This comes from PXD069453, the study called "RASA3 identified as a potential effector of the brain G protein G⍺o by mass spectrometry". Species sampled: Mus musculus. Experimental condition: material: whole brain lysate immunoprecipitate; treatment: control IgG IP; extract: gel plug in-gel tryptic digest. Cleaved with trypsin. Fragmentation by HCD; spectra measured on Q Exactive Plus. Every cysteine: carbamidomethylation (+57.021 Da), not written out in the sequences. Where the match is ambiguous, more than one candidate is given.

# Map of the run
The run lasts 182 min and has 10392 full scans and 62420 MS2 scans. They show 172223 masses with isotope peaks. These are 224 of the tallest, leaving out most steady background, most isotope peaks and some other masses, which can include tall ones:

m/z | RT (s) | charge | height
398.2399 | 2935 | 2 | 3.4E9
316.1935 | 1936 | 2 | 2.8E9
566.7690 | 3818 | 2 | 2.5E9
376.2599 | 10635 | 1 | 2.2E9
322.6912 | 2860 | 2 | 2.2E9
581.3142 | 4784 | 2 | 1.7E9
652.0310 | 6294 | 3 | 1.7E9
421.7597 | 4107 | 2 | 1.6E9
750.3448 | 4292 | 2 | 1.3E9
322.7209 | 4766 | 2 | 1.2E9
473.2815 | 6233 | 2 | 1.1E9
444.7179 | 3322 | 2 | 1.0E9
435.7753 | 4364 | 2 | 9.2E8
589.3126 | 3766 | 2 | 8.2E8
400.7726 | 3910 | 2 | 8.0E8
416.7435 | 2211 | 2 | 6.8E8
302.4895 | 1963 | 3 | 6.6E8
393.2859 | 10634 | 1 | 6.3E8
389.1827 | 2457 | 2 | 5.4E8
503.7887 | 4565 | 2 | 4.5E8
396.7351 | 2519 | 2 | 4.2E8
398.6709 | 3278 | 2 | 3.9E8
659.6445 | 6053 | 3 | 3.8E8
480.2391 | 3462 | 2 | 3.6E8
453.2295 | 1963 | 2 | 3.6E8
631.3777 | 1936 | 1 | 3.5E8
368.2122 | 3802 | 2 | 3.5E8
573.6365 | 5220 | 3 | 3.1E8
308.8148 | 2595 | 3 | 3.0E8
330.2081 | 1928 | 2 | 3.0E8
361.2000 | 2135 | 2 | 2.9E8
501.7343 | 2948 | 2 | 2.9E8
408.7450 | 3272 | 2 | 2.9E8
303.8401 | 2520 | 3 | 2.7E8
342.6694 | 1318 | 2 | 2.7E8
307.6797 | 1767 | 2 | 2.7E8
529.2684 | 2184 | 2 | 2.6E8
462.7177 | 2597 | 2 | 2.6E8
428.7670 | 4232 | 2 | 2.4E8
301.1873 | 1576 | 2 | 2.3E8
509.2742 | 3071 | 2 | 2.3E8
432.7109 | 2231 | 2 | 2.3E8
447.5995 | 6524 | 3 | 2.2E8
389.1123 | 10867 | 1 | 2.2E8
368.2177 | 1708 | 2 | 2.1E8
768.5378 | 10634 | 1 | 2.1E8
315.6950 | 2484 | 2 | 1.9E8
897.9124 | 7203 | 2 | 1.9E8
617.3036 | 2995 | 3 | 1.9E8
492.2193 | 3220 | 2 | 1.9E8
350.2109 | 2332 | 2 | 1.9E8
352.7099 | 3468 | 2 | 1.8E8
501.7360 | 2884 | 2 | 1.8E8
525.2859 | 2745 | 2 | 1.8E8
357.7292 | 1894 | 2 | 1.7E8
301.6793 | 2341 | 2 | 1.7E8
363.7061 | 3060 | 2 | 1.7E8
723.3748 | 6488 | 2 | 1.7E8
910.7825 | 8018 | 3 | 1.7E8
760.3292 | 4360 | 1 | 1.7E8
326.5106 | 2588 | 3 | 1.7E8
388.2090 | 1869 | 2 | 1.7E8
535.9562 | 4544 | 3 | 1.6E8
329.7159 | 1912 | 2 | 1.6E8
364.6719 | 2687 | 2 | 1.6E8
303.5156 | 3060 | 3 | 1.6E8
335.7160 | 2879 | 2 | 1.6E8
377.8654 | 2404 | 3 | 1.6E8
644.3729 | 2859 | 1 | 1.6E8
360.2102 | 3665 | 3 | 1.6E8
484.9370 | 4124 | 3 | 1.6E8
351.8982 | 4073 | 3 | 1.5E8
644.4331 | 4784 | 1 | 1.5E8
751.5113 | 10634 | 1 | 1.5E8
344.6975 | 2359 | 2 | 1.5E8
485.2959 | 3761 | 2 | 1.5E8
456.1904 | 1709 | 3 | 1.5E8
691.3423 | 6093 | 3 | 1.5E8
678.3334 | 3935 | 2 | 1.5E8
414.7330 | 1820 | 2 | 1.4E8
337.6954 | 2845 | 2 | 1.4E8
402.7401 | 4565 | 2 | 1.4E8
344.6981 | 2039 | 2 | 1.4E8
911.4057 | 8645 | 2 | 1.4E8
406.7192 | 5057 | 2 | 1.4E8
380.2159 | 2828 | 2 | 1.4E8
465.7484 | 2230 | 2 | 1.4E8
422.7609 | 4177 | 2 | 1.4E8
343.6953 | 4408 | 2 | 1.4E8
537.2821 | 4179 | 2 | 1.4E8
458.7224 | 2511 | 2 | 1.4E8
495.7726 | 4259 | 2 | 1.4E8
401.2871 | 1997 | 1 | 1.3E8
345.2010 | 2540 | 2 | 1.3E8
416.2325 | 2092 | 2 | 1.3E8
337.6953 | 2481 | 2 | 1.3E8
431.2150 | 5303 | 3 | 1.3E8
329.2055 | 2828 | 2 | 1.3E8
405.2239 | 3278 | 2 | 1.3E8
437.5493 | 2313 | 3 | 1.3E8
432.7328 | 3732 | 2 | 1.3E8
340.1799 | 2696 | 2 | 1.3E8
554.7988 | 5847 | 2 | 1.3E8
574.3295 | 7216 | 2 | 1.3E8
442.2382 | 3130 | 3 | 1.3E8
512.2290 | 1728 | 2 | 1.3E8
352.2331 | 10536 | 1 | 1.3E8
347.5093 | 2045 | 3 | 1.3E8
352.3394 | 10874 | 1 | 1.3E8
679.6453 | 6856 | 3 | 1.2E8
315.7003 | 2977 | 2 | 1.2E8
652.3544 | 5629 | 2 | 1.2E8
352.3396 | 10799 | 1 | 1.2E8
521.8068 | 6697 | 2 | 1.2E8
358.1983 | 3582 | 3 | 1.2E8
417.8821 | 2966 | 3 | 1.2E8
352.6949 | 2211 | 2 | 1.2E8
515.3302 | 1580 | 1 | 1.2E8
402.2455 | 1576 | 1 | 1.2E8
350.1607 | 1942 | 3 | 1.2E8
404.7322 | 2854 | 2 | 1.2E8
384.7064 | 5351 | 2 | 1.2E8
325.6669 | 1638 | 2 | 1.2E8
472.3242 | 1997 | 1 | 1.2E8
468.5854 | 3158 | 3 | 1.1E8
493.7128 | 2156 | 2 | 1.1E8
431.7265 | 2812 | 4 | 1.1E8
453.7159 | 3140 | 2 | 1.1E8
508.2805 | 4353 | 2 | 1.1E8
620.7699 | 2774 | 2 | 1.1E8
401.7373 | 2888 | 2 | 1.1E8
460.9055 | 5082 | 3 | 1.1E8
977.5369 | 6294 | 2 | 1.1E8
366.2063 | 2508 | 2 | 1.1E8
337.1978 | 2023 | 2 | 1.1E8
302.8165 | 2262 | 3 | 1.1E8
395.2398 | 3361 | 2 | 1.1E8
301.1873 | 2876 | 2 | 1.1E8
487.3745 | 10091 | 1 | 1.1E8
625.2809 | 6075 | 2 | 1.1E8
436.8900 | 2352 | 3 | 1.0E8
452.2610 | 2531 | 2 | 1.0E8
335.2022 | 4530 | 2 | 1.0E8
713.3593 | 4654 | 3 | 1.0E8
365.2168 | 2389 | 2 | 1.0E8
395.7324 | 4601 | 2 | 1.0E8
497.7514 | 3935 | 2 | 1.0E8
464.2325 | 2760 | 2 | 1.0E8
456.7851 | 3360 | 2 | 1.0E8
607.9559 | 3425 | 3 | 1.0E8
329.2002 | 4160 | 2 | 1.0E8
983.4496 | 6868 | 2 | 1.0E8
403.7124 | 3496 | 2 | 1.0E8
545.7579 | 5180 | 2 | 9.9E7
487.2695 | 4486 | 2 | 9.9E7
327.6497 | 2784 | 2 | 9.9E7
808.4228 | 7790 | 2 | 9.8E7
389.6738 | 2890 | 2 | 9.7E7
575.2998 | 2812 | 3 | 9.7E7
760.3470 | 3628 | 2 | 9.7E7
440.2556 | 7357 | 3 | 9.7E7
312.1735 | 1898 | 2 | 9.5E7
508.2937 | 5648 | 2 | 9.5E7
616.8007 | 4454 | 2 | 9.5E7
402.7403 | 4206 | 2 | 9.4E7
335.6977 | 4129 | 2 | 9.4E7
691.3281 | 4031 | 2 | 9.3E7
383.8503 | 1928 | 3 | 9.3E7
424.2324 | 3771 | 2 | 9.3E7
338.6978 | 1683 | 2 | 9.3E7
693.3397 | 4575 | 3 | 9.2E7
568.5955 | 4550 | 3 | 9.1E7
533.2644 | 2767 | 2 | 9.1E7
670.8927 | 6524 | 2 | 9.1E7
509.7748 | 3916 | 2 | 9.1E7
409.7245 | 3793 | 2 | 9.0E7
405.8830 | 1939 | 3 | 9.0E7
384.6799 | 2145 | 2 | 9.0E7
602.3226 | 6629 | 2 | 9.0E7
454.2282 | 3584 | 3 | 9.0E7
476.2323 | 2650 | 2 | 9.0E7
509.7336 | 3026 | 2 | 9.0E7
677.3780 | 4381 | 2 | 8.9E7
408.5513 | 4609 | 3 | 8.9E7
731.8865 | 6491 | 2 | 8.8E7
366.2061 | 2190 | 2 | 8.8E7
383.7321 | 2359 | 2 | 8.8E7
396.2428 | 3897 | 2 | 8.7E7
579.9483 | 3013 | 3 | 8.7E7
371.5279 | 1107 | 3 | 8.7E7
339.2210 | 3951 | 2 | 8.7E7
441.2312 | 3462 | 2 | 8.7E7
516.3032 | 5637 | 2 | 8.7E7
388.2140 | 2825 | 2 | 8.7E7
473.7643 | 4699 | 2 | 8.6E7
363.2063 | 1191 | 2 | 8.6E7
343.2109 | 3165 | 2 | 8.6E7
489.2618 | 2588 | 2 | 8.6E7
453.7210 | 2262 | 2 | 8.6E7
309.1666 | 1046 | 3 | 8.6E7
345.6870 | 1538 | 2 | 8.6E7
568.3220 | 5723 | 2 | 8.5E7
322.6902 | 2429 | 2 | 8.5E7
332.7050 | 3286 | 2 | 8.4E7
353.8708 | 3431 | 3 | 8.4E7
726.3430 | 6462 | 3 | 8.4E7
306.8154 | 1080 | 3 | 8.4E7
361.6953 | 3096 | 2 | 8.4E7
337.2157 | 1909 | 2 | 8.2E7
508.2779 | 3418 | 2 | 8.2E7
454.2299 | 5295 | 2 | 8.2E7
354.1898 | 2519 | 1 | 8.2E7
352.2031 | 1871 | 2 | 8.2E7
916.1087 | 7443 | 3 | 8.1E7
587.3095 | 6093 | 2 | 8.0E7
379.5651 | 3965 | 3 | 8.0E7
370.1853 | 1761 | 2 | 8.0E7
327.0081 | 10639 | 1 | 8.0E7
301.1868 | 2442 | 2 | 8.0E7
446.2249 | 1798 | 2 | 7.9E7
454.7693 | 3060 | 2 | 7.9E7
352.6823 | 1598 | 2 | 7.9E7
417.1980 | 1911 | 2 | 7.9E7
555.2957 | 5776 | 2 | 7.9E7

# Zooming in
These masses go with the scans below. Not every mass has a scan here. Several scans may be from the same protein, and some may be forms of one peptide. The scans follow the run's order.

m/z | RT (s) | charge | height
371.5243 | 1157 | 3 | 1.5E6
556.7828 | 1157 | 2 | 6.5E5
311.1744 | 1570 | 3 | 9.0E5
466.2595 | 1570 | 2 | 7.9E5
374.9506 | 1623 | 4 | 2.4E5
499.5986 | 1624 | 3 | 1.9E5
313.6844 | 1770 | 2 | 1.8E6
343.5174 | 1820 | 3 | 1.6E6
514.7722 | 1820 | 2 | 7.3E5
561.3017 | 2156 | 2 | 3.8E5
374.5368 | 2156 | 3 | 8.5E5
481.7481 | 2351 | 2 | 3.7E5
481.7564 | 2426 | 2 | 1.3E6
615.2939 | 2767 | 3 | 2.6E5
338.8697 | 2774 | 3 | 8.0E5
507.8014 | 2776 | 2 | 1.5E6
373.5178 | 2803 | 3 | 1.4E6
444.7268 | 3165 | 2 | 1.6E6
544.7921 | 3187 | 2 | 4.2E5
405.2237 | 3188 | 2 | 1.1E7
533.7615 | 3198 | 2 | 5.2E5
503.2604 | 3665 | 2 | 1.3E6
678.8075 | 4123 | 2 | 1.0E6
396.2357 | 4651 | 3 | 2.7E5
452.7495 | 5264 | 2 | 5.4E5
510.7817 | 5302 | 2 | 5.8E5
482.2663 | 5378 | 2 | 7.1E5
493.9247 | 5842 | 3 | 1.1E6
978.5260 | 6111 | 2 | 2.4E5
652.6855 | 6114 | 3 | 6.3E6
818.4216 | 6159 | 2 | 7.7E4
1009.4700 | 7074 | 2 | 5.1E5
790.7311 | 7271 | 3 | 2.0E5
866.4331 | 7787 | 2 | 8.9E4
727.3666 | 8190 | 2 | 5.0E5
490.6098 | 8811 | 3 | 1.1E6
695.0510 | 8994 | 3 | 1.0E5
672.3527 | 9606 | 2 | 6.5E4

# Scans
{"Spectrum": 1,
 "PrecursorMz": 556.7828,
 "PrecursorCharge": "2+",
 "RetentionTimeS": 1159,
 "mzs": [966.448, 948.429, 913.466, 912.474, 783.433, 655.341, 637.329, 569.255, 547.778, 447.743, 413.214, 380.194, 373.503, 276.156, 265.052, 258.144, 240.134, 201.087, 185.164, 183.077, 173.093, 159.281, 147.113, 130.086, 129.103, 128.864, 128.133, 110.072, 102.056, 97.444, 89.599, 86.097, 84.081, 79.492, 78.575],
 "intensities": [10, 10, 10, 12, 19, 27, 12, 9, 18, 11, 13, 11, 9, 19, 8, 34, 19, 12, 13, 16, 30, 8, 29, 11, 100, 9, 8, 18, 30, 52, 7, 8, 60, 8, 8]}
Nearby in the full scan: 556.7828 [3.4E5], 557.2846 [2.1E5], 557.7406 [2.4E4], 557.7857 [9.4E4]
Call: EAEKELHEK (0.99)
Ions assigned:
| m/z | ion |
|---|---|
| 84.081 | imm(K-NH3) |
| 86.097 | imm(L/I) |
| 102.056 | a1 |
| 110.072 | imm(H) |
| 129.103 | y1-H2O |
| 130.086 | y1-NH3 |
| 147.113 | y1 |
| 173.093 | a2 |
| 183.077 | b2-H2O |
| 201.087 | b2 |
| 258.144 | y2-H2O |
| 276.156 | y2 |
| 380.194 | int ELH |
| 413.214 | y3 |
| 447.743 | y7-H2O²⁺ |
| 547.778 | p-H2O²⁺ |
| 569.255 | b5-H2O |
| 637.329 | y5-H2O |
| 655.341 | y5 |
| 783.433 | y6 |
| 912.474 | y7 |
| 948.429 | b8-H2O |
| 966.448 | b8 |

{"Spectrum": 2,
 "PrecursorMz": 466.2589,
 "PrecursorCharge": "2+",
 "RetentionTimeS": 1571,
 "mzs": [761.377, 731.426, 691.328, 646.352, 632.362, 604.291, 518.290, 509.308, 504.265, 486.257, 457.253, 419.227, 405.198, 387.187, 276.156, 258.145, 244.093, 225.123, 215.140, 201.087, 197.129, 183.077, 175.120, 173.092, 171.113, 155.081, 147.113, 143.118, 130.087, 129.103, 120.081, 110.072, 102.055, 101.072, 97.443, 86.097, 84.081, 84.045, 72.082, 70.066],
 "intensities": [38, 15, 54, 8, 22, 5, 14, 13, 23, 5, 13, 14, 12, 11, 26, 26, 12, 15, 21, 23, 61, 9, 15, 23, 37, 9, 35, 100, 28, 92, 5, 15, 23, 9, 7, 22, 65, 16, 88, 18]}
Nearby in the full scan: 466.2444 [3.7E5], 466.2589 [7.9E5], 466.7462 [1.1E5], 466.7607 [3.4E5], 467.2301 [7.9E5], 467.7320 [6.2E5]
Call: EAVKVEEK (0.99)
Ions assigned:
| m/z | ion |
|---|---|
| 72.082 | imm(V) |
| 84.045 | imm(E-H2O) |
| 84.081 | imm(K-NH3) |
| 102.055 | a1 |
| 129.103 | y1-H2O |
| 130.087 | y1-NH3 |
| 147.113 | y1 |
| 173.092 | a2 |
| 183.077 | b2-H2O |
| 201.087 | b2 |
| 258.145 | y2-H2O |
| 276.156 | y2 |
| 387.187 | y3-H2O |
| 405.198 | y3 |
| 457.253 | p-H2O²⁺ |
| 486.257 | y4-H2O |
| 504.265 | y4 |
| 509.308 | b5-H2O |
| 632.362 | y5 |
| 731.426 | y6 |

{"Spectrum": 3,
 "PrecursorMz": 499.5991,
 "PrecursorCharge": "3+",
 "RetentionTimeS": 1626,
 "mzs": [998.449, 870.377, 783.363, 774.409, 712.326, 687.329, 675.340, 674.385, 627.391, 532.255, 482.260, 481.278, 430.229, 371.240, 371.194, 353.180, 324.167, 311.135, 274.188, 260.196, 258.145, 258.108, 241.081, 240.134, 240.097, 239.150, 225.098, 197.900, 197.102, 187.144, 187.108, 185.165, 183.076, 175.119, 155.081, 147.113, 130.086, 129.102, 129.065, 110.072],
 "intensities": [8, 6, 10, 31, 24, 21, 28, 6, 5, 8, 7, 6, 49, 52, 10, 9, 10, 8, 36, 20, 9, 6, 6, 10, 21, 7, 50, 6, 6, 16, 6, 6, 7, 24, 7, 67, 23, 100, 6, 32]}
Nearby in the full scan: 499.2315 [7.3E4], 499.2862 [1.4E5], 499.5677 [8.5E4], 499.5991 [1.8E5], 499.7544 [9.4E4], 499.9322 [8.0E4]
Call: AEREPEASQKPVR (0.99)
Ions assigned:
| m/z | ion |
|---|---|
| 175.119 | y1 |
| 183.076 | b2-H2O |
| 274.188 | y2 |
| 371.240 | y3 |
| 627.391 | y5 |
| 712.326 | b6 |
| 783.363 | b7 |
| 998.449 | b9 |

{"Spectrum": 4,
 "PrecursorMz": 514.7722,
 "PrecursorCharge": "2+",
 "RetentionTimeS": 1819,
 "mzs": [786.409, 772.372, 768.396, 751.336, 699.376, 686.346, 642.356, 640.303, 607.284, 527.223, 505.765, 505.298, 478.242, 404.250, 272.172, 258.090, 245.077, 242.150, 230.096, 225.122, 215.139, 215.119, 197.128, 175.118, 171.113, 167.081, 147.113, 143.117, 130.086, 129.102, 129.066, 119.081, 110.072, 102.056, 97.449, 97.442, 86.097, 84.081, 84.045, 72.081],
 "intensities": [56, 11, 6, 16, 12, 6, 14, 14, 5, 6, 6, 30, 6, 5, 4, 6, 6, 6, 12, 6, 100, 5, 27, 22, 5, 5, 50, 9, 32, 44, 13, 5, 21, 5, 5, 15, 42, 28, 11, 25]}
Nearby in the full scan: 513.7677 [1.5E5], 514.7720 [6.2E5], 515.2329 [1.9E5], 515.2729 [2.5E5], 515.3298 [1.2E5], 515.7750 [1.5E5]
Call: EISGHTSGIK (0.99)
Ions assigned:
| m/z | ion |
|---|---|
| 84.045 | imm(E-H2O) |
| 84.081 | imm(K-NH3) |
| 86.097 | imm(L/I) |
| 102.056 | a1 |
| 110.072 | imm(H) |
| 129.102 | y1-H2O |
| 130.086 | y1-NH3 |
| 143.117 | int GI-CO |
| 147.113 | y1 |
| 171.113 | int GI |
| 215.139 | a2 |
| 225.122 | b2-H2O |
| 404.250 | y4 |
| 505.298 | y5 |
| 505.765 | p-H2O²⁺ |
| 607.284 | b6-H2O |
| 642.356 | y6 |
| 699.376 | y7 |
| 751.336 | b8-H2O |
| 768.396 | y8-H2O |
| 786.409 | y8 |

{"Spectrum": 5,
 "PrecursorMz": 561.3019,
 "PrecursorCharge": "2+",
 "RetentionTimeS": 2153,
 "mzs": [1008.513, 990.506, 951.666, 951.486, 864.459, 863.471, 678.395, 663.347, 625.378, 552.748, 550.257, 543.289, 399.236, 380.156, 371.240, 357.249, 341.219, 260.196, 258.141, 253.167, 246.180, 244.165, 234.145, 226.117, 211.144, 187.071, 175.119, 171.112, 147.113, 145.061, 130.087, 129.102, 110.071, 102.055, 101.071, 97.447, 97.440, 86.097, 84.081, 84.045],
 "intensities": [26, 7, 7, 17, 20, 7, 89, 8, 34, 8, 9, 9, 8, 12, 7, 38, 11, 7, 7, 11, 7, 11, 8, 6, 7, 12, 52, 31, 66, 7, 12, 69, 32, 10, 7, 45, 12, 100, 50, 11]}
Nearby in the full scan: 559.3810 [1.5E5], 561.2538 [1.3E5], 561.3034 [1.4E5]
Call: LGSGEPSHPIK (0.99)
Ions assigned:
| m/z | ion |
|---|---|
| 84.045 | imm(E-H2O) |
| 84.081 | imm(K-NH3) |
| 86.097 | imm(L/I) |
| 102.055 | imm(E) |
| 110.071 | imm(H) |
| 129.102 | y1-H2O |
| 130.087 | y1-NH3 |
| 145.061 | int GS |
| 147.113 | y1 |
| 171.112 | b2 |
| 187.071 | int GE |
| 211.144 | int PI |
| 258.141 | b3 |
| 260.196 | y2 |
| 357.249 | y3 |
| 678.395 | y6 |
| 864.459 | y8 |
| 951.486 | y9 |
| 990.506 | y10-H2O |
| 1008.513 | y10 |

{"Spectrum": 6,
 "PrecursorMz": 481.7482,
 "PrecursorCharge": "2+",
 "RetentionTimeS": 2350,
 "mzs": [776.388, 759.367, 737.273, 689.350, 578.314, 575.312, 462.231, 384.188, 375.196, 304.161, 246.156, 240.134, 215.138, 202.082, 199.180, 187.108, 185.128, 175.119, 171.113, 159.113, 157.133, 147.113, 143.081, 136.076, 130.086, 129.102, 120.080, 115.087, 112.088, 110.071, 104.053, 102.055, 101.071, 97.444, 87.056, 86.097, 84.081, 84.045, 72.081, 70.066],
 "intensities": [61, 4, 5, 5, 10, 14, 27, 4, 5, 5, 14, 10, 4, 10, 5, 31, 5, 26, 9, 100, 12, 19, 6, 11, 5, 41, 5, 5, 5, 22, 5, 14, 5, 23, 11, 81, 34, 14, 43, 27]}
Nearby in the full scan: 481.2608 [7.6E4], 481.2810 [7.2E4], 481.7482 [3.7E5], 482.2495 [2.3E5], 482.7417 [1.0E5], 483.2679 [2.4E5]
Call: SVSNLSEAR (0.99)
Ions assigned:
| m/z | ion |
|---|---|
| 72.081 | imm(V) |
| 84.045 | imm(E-H2O) |
| 86.097 | imm(L/I) |
| 87.056 | imm(N) |
| 102.055 | imm(E) |
| 112.088 | imm(R-NH3) |
| 159.113 | a2 |
| 175.119 | y1 |
| 187.108 | b2 |
| 202.082 | int SN |
| 246.156 | y2 |
| 375.196 | y3 |
| 462.231 | y4 |
| 575.312 | y5 |
| 689.350 | y6 |
| 759.367 | y7-NH3 |
| 776.388 | y7 |

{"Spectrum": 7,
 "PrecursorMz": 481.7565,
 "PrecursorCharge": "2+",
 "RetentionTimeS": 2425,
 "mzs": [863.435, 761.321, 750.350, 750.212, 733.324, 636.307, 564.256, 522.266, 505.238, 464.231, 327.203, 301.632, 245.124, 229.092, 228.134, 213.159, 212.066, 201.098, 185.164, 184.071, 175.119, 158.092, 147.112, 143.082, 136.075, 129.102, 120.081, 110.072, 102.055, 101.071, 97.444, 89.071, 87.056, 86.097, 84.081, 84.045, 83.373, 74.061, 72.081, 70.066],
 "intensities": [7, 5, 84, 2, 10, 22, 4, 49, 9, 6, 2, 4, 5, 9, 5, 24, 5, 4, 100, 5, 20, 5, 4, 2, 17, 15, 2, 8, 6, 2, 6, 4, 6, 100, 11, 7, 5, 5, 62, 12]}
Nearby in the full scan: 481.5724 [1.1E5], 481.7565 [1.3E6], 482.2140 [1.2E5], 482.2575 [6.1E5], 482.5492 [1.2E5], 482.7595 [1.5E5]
Call: VINNPSYR (0.99)
Ions assigned:
| m/z | ion |
|---|---|
| 70.066 | imm(P) |
| 72.081 | imm(V) |
| 86.097 | imm(L/I) |
| 87.056 | imm(N) |
| 136.075 | imm(Y) |
| 158.092 | y1-NH3 |
| 175.119 | y1 |
| 185.164 | a2 |
| 201.098 | int NN-CO |
| 213.159 | b2 |
| 228.134 | int IN |
| 229.092 | int NN |
| 327.203 | b3 |
| 505.238 | y4-NH3 |
| 522.266 | y4 |
| 636.307 | y5 |
| 733.324 | y6-NH3 |
| 750.350 | y6 |
| 863.435 | y7 |

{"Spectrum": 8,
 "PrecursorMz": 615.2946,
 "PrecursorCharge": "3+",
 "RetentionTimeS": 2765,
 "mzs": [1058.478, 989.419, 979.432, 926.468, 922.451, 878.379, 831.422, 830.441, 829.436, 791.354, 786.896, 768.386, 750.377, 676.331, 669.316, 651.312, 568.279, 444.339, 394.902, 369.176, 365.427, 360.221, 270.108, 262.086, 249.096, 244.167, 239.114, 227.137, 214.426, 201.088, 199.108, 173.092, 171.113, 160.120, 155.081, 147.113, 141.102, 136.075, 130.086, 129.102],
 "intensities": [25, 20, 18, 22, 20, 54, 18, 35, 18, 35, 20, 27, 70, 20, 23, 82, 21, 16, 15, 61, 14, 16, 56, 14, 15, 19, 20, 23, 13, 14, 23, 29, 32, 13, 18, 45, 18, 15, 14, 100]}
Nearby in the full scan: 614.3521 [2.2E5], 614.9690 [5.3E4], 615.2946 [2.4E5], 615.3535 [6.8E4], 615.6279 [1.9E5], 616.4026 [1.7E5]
Call: THTEVTVPTSN[Deamidated]GDQTQK (0.95)
Ions assigned:
| m/z | ion |
|---|---|
| 129.102 | y1-H2O |
| 130.086 | y1-NH3 |
| 147.113 | y1 |
| 171.113 | int PT-CO |
| 199.108 | int PT |
| 239.114 | b2 |
| 568.279 | b5 |
| 651.312 | b6-H2O |
| 669.316 | b6 |
| 676.331 | y6 |
| 750.377 | b7-H2O |
| 768.386 | b7 |
| 791.354 | y7 |
| 878.379 | y8 |
| 979.432 | y9 |
| 1058.478 | y10-H2O |

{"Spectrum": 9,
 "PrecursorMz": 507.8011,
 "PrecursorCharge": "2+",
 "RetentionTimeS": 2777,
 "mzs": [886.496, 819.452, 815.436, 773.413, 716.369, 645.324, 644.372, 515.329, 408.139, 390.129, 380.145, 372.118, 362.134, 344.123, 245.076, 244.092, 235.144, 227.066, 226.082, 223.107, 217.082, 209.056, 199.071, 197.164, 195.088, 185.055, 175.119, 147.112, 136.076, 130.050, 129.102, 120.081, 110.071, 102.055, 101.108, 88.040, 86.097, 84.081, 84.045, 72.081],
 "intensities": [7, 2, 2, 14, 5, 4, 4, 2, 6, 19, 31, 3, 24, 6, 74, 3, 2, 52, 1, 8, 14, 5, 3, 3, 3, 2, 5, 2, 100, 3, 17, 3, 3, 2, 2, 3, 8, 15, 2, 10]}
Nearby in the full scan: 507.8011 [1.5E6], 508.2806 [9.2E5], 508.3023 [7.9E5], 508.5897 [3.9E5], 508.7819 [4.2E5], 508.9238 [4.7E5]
Call: KIEEVIQR (0.90)
Ions assigned:
| m/z | ion |
|---|---|
| 72.081 | imm(V) |
| 84.045 | imm(E-H2O) |
| 84.081 | imm(K-NH3) |
| 86.097 | imm(L/I) |
| 101.108 | a1 |
| 102.055 | imm(E) |
| 175.119 | y1 |
| 515.329 | y4 |
| 644.372 | y5 |
| 773.413 | y6 |
| 886.496 | y7 |

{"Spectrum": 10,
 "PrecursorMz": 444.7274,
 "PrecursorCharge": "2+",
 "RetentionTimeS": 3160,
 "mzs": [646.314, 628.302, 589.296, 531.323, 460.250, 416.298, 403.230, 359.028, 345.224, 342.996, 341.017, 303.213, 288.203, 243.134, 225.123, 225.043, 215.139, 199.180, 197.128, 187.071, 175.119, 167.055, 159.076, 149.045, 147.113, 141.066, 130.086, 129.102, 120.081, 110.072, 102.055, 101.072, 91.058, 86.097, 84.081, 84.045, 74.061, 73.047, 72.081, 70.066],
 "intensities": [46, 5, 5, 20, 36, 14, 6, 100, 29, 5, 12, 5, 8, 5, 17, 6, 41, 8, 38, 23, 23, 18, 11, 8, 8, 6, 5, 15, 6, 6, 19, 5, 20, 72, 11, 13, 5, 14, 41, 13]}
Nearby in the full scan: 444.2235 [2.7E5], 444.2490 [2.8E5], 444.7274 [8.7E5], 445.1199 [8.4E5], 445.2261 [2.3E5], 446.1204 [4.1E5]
Call: ELGEDGLR (0.90)
Ions assigned:
| m/z | ion |
|---|---|
| 84.045 | imm(E-H2O) |
| 86.097 | imm(L/I) |
| 102.055 | a1 |
| 159.076 | int GE-CO |
| 175.119 | y1 |
| 187.071 | int GE |
| 215.139 | a2 |
| 225.123 | b2-H2O |
| 243.134 | b2 |
| 288.203 | y2 |
| 345.224 | y3 |
| 460.250 | y4 |
| 589.296 | y5 |
| 628.302 | y6-H2O |
| 646.314 | y6 |

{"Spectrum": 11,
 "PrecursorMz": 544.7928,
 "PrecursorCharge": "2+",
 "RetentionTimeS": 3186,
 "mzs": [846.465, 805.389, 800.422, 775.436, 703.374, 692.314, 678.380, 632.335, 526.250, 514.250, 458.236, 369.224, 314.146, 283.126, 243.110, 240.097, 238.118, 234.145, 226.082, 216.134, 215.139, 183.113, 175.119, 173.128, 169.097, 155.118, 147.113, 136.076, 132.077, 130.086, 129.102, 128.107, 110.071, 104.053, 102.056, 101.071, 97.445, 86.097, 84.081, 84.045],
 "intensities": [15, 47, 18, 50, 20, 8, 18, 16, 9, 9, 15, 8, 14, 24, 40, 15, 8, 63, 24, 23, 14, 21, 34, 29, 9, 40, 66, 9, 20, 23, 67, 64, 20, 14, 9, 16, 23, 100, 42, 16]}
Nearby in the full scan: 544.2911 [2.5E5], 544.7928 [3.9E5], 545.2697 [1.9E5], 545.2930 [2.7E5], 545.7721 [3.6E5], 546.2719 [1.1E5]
Call: NQAPPGLYTK (0.65) / something else (0.35)
Ions assigned:
| m/z | ion |
|---|---|
| 84.045 | imm(Q-NH3) |
| 84.081 | imm(K-NH3) |
| 86.097 | imm(L/I) |
| 101.071 | imm(Q) |
| 129.102 | y1-H2O |
| 130.086 | y1-NH3 |
| 136.076 | imm(Y) |
| 147.113 | y1 |
| 226.082 | b2-NH3 |
| 243.110 | b2 |
| 314.146 | b3 |
| 678.380 | y6 |
| 775.436 | y7 |
| 846.465 | y8 |

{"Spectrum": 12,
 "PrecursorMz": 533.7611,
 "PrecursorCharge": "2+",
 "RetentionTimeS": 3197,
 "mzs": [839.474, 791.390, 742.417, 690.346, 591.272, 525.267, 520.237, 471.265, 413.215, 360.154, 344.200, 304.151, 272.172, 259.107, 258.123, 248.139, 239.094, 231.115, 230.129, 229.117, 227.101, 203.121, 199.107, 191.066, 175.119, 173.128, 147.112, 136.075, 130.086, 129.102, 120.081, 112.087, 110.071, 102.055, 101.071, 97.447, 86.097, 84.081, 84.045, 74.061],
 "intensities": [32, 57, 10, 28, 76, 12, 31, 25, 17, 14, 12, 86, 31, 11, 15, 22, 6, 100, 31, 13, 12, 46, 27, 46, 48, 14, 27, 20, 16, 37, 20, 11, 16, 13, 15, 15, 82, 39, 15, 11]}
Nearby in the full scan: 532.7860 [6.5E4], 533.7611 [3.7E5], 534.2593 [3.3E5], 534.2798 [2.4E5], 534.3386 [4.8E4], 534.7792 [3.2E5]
Call: QFTVASEER (0.99)
Ions assigned:
| m/z | ion |
|---|---|
| 74.061 | imm(T) |
| 84.045 | imm(E-H2O) |
| 101.071 | a1 |
| 102.055 | imm(E) |
| 112.087 | imm(R-NH3) |
| 120.081 | imm(F) |
| 175.119 | y1 |
| 248.139 | a2 |
| 258.123 | b2-H2O |
| 259.107 | b2-NH3 |
| 360.154 | b3-NH3 |
| 520.237 | y4 |
| 591.272 | y5 |
| 690.346 | y6 |
| 791.390 | y7 |

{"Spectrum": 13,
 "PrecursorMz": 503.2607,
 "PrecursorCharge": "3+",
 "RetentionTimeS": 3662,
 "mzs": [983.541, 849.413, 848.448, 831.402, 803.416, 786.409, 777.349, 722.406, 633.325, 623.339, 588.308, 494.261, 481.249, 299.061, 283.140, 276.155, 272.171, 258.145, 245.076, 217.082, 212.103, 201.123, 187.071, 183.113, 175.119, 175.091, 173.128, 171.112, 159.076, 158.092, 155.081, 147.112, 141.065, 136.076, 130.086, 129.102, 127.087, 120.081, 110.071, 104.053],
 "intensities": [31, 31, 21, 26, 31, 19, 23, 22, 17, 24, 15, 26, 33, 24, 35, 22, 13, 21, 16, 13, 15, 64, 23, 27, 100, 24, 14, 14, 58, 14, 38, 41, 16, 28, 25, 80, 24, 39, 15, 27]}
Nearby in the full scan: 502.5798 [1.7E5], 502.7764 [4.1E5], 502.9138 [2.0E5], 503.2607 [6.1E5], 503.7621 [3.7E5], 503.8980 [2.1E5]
Call: none found

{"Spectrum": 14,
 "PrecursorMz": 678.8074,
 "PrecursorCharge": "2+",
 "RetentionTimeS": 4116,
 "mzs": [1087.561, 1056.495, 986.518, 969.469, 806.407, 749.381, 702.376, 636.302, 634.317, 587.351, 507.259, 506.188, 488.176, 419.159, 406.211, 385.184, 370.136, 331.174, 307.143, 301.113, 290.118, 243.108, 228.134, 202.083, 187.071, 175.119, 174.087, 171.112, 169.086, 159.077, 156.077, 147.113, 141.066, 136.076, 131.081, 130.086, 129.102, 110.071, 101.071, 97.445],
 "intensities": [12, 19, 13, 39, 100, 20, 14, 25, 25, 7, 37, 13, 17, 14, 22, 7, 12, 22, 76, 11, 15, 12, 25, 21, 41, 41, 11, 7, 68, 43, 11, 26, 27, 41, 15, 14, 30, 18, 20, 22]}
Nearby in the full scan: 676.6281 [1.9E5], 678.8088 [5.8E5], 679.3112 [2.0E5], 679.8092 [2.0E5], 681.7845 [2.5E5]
Call: GENSYGLETVCK (0.99)
Ions assigned:
| m/z | ion |
|---|---|
| 129.102 | y1-H2O |
| 130.086 | y1-NH3 |
| 136.076 | imm(Y) |
| 147.113 | y1 |
| 159.077 | a2 |
| 171.112 | int GL |
| 174.087 | int NS-CO |
| 187.071 | b2 |
| 202.083 | int NS |
| 290.118 | y2-NH3 |
| 301.113 | b3 |
| 307.143 | y2 |
| 370.136 | b4-H2O |
| 406.211 | y3 |
| 507.259 | y4 |
| 636.302 | y5 |
| 749.381 | y6 |
| 806.407 | y7 |
| 969.469 | y8 |
| 1056.495 | y9 |

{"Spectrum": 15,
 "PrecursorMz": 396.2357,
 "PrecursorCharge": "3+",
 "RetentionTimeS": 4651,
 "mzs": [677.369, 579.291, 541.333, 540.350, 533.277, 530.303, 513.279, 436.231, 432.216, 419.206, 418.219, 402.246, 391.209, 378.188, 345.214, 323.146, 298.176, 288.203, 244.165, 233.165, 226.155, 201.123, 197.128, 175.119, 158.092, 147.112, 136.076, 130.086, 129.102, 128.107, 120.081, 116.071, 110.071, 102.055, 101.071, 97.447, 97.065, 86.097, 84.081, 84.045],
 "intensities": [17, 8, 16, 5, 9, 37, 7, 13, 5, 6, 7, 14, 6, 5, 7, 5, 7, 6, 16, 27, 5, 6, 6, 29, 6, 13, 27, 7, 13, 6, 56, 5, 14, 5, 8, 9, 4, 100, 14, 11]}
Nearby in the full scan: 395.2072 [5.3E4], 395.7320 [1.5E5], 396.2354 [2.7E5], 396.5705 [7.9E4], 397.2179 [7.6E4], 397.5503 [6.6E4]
Call: QHGIPIPVTPK (0.99)
Ions assigned:
| m/z | ion |
|---|---|
| 84.045 | imm(Q-NH3) |
| 84.081 | imm(K-NH3) |
| 86.097 | imm(L/I) |
| 101.071 | a1 |
| 110.071 | imm(H) |
| 129.102 | y1-H2O |
| 130.086 | y1-NH3 |
| 147.112 | y1 |
| 226.155 | y2-H2O |
| 244.165 | y2 |
| 298.176 | int PVT |
| 323.146 | b3 |
| 345.214 | y3 |
| 418.219 | b4-H2O |
| 419.206 | b4-NH3 |
| 436.231 | b4 |
| 533.277 | b5 |
| 541.333 | y5 |

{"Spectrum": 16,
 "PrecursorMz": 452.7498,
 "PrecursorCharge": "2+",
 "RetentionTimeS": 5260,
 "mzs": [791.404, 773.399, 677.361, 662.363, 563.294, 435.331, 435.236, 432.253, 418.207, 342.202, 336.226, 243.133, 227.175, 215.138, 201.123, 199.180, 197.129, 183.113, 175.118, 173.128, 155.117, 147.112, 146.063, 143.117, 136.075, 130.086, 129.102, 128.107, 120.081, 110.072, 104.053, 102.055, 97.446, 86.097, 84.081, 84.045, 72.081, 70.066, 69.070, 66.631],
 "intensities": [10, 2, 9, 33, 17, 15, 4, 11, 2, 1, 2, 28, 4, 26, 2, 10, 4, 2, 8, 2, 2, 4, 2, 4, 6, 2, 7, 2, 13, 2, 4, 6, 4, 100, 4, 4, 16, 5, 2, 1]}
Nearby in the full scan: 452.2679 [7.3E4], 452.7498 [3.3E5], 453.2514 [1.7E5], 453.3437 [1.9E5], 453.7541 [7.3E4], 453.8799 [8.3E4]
Call: IEVMSLGR (0.99)
Ions assigned:
| m/z | ion |
|---|---|
| 72.081 | imm(V) |
| 84.045 | imm(E-H2O) |
| 86.097 | imm(L/I) |
| 102.055 | imm(E) |
| 104.053 | imm(M) |
| 173.128 | int SL-CO |
| 175.118 | y1 |
| 183.113 | int SL-H2O |
| 201.123 | int SL |
| 215.138 | a2 |
| 243.133 | b2 |
| 342.202 | b3 |
| 432.253 | y4 |
| 563.294 | y5 |
| 662.363 | y6 |
| 773.399 | y7-H2O |
| 791.404 | y7 |

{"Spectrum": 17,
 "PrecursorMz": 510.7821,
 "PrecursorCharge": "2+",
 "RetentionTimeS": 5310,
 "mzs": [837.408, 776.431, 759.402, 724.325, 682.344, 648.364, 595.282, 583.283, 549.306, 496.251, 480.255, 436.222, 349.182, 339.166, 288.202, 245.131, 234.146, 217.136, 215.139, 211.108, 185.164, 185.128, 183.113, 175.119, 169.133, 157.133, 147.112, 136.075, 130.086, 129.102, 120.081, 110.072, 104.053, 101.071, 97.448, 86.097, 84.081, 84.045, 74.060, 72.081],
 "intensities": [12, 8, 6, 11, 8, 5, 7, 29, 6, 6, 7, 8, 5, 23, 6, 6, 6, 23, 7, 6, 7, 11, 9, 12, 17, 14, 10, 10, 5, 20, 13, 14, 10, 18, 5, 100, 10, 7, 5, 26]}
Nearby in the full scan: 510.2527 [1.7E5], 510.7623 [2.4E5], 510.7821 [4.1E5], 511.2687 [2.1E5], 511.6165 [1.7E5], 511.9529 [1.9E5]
Call: IMQVIAMSK (0.99)
Ions assigned:
| m/z | ion |
|---|---|
| 72.081 | imm(V) |
| 84.045 | imm(Q-NH3) |
| 84.081 | imm(K-NH3) |
| 86.097 | imm(L/I) |
| 101.071 | imm(Q) |
| 104.053 | imm(M) |
| 129.102 | y1-H2O |
| 130.086 | y1-NH3 |
| 147.112 | y1 |
| 157.133 | int IA-CO |
| 185.128 | int IA |
| 217.136 | a2 |
| 234.146 | y2 |
| 245.131 | b2 |
| 436.222 | y4 |
| 549.306 | y5 |
| 648.364 | y6 |
| 759.402 | y7-NH3 |
| 776.431 | y7 |

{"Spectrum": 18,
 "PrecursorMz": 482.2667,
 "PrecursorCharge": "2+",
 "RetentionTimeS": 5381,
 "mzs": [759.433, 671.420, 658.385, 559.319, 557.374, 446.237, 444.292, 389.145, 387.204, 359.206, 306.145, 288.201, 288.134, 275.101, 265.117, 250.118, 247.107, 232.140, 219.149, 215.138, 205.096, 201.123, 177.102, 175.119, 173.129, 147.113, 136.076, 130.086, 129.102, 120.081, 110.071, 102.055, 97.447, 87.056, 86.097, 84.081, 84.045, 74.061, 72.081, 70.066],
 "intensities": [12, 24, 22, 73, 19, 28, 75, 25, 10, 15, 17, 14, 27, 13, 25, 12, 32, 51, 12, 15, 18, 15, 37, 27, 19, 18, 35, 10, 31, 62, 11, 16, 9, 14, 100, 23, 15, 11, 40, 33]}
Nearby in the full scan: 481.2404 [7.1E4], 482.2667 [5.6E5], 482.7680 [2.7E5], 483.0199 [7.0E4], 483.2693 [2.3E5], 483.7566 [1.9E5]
Call: GFTVIVDGR (0.99)
Ions assigned:
| m/z | ion |
|---|---|
| 72.081 | imm(V) |
| 74.061 | imm(T) |
| 86.097 | imm(L/I) |
| 120.081 | imm(F) |
| 173.129 | int TV-CO |
| 175.119 | y1 |
| 177.102 | a2 |
| 201.123 | int TV |
| 205.096 | b2 |
| 232.140 | y2 |
| 288.134 | b3-H2O |
| 306.145 | b3 |
| 387.204 | b4-H2O |
| 446.237 | y4 |
| 559.319 | y5 |
| 658.385 | y6 |
| 759.433 | y7 |

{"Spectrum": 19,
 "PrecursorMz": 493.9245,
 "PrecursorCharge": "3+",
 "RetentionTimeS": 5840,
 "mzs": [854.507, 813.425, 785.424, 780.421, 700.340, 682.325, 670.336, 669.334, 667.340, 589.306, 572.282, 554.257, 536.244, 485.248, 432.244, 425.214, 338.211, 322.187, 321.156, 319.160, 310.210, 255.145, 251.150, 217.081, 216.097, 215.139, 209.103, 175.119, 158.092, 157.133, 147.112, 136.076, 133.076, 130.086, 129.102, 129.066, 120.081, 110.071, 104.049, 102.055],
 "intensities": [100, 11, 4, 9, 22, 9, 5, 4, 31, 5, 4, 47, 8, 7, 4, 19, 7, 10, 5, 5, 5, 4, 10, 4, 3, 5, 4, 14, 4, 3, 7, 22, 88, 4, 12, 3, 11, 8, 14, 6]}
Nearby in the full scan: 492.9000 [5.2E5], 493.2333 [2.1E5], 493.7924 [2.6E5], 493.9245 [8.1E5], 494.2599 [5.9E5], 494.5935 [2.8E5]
Call: IHAYSQLLESYR (0.99)
Ions assigned:
| m/z | ion |
|---|---|
| 102.055 | imm(E) |
| 110.071 | imm(H) |
| 136.076 | imm(Y) |
| 158.092 | y1-NH3 |
| 175.119 | y1 |
| 209.103 | int HA |
| 216.097 | int SQ |
| 217.081 | int ES |
| 251.150 | b2 |
| 321.156 | y2-NH3 |
| 322.187 | b3 |
| 425.214 | y3 |
| 485.248 | b4 |
| 536.244 | y4-H2O |
| 554.257 | y4 |
| 572.282 | b5 |
| 667.340 | y5 |
| 682.325 | b6-H2O |
| 700.340 | b6 |
| 780.421 | y6 |
| 785.424 | a7 |
| 813.425 | b7 |

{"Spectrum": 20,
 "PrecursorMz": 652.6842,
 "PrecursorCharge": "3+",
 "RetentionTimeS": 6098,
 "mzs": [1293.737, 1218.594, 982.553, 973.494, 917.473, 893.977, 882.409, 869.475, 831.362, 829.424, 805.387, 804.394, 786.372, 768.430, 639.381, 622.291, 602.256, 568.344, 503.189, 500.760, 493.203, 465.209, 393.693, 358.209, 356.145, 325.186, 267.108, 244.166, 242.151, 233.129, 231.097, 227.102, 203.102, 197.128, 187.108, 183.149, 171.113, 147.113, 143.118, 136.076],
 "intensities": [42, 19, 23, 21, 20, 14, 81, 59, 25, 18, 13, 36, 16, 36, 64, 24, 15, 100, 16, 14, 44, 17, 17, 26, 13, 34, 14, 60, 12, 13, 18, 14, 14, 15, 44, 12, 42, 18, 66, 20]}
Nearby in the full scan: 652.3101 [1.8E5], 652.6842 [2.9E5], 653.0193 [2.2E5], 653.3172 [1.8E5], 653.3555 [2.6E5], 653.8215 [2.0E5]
Call: VAPEEHPTLLTEAPLNPK (0.99)
Ions assigned:
| m/z | ion |
|---|---|
| 143.118 | a2 |
| 147.113 | y1 |
| 171.113 | b2 |
| 203.102 | int TE-CO |
| 227.102 | int PE |
| 231.097 | int TE |
| 244.166 | y2 |
| 267.108 | int EH |
| 325.186 | int PLN |
| 356.145 | int PEE |
| 358.209 | y3 |
| 465.209 | int EHPT |
| 493.203 | int PEEH |
| 568.344 | y5 |
| 639.381 | y6 |
| 768.430 | y7 |
| 869.475 | y8 |
| 982.553 | y9 |
| 1293.737 | y12 |

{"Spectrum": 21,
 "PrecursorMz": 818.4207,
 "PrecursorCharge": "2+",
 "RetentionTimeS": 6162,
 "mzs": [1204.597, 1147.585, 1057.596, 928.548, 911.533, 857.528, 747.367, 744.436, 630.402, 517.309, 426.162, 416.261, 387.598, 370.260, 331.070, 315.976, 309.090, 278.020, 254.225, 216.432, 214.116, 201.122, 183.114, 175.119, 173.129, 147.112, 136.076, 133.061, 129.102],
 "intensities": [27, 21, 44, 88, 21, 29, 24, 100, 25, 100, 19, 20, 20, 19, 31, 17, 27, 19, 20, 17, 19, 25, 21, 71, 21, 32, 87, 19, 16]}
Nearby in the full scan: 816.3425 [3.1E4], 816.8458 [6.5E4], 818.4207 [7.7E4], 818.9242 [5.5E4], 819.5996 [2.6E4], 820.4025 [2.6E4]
Call: VTSGSM[Oxidation]EALNLTQLR (0.99)
Ions assigned:
| m/z | ion |
|---|---|
| 173.129 | a2 |
| 175.119 | y1 |
| 183.114 | b2-H2O |
| 201.122 | b2 |
| 416.261 | y3 |
| 517.309 | y4 |
| 630.402 | y5 |
| 744.436 | y6 |
| 857.528 | y7 |
| 911.533 | y8-NH3 |
| 928.548 | y8 |
| 1057.596 | y9 |

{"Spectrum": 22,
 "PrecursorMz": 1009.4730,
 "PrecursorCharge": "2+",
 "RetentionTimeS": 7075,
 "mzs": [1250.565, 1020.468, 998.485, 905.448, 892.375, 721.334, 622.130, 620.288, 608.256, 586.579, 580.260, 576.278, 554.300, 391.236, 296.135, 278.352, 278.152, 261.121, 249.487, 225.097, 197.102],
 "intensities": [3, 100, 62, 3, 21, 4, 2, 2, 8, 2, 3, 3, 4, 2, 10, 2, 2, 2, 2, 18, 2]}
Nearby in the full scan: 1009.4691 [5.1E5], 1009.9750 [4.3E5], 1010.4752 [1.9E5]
Call: no peptide assigned

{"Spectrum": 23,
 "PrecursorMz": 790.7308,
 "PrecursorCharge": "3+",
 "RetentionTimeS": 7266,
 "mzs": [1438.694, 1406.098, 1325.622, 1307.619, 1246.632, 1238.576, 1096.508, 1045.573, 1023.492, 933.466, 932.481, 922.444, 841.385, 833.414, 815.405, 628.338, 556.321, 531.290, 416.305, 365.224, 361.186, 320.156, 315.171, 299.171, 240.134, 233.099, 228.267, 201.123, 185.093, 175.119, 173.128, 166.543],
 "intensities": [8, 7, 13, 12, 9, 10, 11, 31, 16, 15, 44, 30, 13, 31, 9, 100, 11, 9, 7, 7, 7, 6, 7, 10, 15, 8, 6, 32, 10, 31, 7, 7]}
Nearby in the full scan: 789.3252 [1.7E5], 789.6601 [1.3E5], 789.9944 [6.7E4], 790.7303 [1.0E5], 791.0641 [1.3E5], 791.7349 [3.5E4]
Call: K[Methyl]DLYANNVLSGGTTMYPGIADR (0.50) / KD[Methyl]LYANNVLSGGTTMYPGIADR (0.40) / something else (0.10)
Same sequence; the site is what is uncertain.
Ions assigned for the first candidate:
| m/z | ion |
|---|---|
| 173.128 | int LS-CO |
| 175.119 | y1 |
| 201.123 | int LS |
| 240.134 | b2-H2O |
| 361.186 | y3 |
| 531.290 | y5 |
| 628.338 | y6 |
| 815.405 | b7-H2O |
| 833.414 | b7 |
| 922.444 | y8 |
| 932.481 | b8 |
| 1023.492 | y9 |
| 1045.573 | b9 |
| 1238.576 | y12 |
| 1246.632 | b12 |
| 1307.619 | y13-H2O |
| 1325.622 | y13 |
| 1438.694 | y14 |

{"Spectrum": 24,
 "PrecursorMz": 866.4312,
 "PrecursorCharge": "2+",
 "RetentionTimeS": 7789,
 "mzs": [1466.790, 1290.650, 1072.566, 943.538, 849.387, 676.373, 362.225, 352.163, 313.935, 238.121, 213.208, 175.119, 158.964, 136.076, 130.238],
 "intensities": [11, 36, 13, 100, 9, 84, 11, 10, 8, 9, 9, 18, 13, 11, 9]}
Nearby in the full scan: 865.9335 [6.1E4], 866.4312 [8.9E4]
Call: AGGPSASMEPGIPFSIGR as its M+1 isotope (0.90)
Ions assigned:
| m/z | ion |
|---|---|
| 175.119 | y1 |
| 352.163 | b5-H2O |
| 676.373 | y6 |
| 943.538 | y9 |
| 1072.566 | y10 |
| 1290.650 | y12 |

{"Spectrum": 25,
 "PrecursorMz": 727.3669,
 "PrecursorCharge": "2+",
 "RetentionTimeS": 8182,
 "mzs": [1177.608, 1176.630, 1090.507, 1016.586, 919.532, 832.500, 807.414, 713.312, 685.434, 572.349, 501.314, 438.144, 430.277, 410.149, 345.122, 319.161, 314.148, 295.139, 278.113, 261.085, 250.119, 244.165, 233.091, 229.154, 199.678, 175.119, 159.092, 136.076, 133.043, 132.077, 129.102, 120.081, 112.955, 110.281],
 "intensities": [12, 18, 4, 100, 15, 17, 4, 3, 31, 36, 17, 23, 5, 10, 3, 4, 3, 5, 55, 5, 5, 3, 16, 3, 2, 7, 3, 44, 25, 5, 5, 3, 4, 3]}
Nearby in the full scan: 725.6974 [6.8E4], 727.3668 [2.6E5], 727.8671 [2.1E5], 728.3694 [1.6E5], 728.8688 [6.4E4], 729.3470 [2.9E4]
Call: YNCPSFLAAALAR (0.99)
Ions assigned:
| m/z | ion |
|---|---|
| 120.081 | imm(F) |
| 133.043 | imm(C(cam)) |
| 136.076 | imm(Y) |
| 175.119 | y1 |
| 250.119 | a2 |
| 261.085 | b2-NH3 |
| 278.113 | b2 |
| 345.122 | int CPS |
| 410.149 | a3 |
| 430.277 | y4 |
| 438.144 | b3 |
| 501.314 | y5 |
| 572.349 | y6 |
| 685.434 | y7 |
| 832.500 | y8 |
| 919.532 | y9 |
| 1016.586 | y10 |

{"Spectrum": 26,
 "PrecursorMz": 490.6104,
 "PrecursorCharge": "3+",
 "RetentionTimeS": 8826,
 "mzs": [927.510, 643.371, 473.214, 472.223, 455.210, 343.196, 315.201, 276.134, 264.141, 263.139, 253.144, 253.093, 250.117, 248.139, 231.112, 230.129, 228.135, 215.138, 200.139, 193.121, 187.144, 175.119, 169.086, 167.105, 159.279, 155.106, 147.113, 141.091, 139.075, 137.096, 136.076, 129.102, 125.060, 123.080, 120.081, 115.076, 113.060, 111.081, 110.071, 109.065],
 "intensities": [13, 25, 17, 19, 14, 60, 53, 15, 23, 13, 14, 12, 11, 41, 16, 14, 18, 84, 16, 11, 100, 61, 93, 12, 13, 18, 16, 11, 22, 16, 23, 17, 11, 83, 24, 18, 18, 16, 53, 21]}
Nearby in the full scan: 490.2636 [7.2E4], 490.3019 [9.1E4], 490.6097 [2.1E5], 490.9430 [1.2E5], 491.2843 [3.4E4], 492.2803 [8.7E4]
Call: none found

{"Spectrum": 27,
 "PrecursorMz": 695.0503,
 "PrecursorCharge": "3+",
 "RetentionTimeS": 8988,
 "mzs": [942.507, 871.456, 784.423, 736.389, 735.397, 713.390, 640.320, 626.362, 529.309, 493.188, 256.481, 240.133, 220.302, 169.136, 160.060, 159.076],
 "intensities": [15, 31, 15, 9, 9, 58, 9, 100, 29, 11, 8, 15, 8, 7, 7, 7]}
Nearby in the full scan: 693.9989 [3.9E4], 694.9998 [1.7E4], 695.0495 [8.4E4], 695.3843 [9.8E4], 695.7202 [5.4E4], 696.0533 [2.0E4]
Call: GSIPTSLTALSLASASPPLSGR (0.90)
Ions assigned:
| m/z | ion |
|---|---|
| 159.076 | int AS |
| 240.133 | b3-H2O |
| 529.309 | y5 |
| 626.362 | y6 |
| 713.390 | y7 |
| 784.423 | y8 |
| 871.456 | y9 |
| 942.507 | y10 |

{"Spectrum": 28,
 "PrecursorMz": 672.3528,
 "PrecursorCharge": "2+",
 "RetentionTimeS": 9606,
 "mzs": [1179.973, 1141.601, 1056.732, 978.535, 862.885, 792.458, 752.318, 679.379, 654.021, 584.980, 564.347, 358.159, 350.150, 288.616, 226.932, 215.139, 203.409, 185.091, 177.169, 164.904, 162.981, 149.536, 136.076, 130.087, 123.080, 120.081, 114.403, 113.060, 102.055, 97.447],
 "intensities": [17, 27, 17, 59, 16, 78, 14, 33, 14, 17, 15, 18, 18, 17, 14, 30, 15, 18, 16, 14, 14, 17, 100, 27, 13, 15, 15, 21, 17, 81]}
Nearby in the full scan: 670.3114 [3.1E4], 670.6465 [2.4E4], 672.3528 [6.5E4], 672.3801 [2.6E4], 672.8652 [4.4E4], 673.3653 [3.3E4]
Call: TTYWIDYILR (0.99)
Ions assigned:
| m/z | ion |
|---|---|
| 136.076 | imm(Y) |
| 185.091 | b2-H2O |
| 350.150 | int YW |
| 564.347 | y4 |
| 679.379 | y5 |
| 792.458 | y6 |
| 978.535 | y7 |
| 1141.601 | y8 |

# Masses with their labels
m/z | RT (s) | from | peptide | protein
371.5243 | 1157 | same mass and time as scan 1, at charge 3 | EAEKELHEK | Septin11 (or a close relative)
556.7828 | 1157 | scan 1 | EAEKELHEK | Septin11 (or a close relative)
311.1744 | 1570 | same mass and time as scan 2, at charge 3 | EAVKVEEK | Epb41
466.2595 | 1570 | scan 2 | EAVKVEEK | Epb41
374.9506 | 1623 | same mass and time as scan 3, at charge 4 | AEREPEASQKPVR | Epb41
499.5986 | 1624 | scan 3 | AEREPEASQKPVR | Epb41
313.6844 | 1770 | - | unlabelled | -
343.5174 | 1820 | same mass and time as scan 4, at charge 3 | EISGHTSGIK | Strap
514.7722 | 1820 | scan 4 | EISGHTSGIK | Strap
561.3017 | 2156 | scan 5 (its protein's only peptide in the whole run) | LGSGEPSHPIK | Ate1 (rests on one peptide)
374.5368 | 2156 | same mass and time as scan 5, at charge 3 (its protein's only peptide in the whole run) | LGSGEPSHPIK | Ate1 (rests on one peptide)
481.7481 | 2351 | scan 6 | SVSNLSEAR | Cdkl5
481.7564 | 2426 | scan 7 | VINNPSYR | Ugt8
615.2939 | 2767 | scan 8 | THTEVTVPTSN[Deamidated]GDQTQK | Epb41
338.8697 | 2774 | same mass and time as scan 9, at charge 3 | KIEEVIQR | Aldh1b1
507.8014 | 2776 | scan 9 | KIEEVIQR | Aldh1b1
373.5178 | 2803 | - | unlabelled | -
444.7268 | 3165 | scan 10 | ELGEDGLR | Aldh1b1
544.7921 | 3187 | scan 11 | NQAPPGLYTK (uncertain) | Ass1, if the peptide is right
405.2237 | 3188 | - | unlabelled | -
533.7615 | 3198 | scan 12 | QFTVASEER | Sestd1
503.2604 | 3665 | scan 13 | unlabelled | -
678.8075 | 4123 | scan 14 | GENSYGLETVCK | Mtmr2
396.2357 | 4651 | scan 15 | QHGIPIPVTPK | Ass1
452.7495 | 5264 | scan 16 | IEVMSLGR | Tmeff2
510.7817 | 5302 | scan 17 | IMQVIAMSK | Plppr4
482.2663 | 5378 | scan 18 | GFTVIVDGR | Sestd1
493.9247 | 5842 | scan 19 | IHAYSQLLESYR | Psmd6
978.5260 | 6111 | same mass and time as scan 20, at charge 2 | VAPEEHPTLLTEAPLNPK | Actc1 (or a close relative)
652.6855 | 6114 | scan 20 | VAPEEHPTLLTEAPLNPK | Actc1 (or a close relative)
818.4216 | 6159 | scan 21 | VTSGSM[Oxidation]EALNLTQLR | Ppfia4
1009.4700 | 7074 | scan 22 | unlabelled | -
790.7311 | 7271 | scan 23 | K[Methyl]DLYANNVLSGGTTMYPGIADR (site uncertain) | Actc1 (or a close relative)
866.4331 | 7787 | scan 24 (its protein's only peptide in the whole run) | AGGPSASMEPGIPFSIGR as its M+1 isotope | Dmwd (rests on one peptide)
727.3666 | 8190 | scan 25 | YNCPSFLAAALAR | Ppm1e
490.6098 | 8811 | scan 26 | unlabelled | -
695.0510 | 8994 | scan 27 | GSIPTSLTALSLASASPPLSGR | Ppfia4
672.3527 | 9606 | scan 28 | TTYWIDYILR | Ugt8

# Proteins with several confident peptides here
- Scans 2, 3 and 8: 3 peptides of Protein 4.1 (Epb41, P48193). These scans cover residues 194-206, 584-591 and 613-629 of its 858 residues.
- Scans 7 and 28: 2 peptides of 2-hydroxyacylsphingosine 1-beta-galactosyltransferase (Ugt8, Q64676). These scans cover residues 416-423 and 444-453 of its 541 residues.
- Scans 9 and 10: 2 peptides of Aldehyde dehydrogenase X, mitochondrial (Aldh1b1, Q9CZS1). These scans cover residues 431-438 and 495-502 of its 519 residues.
- Scans 12 and 18: 2 peptides of SEC14 domain and spectrin repeat-containing protein 1 (Sestd1, Q80UK0). These scans cover residues 62-70 and 589-597 of its 696 residues.
- Scans 20 and 23: 2 peptides of Actin, alpha cardiac muscle 1 (Actc1, P68033). These scans cover residues 98-115 and 293-314 of its 377 residues. Each could also come from a close relative.
- Scans 21 and 27: 2 peptides of Liprin-alpha 4 (Ppfia4, B8QI36). These scans cover residues 609-623 and 626-647 of its 1187 residues.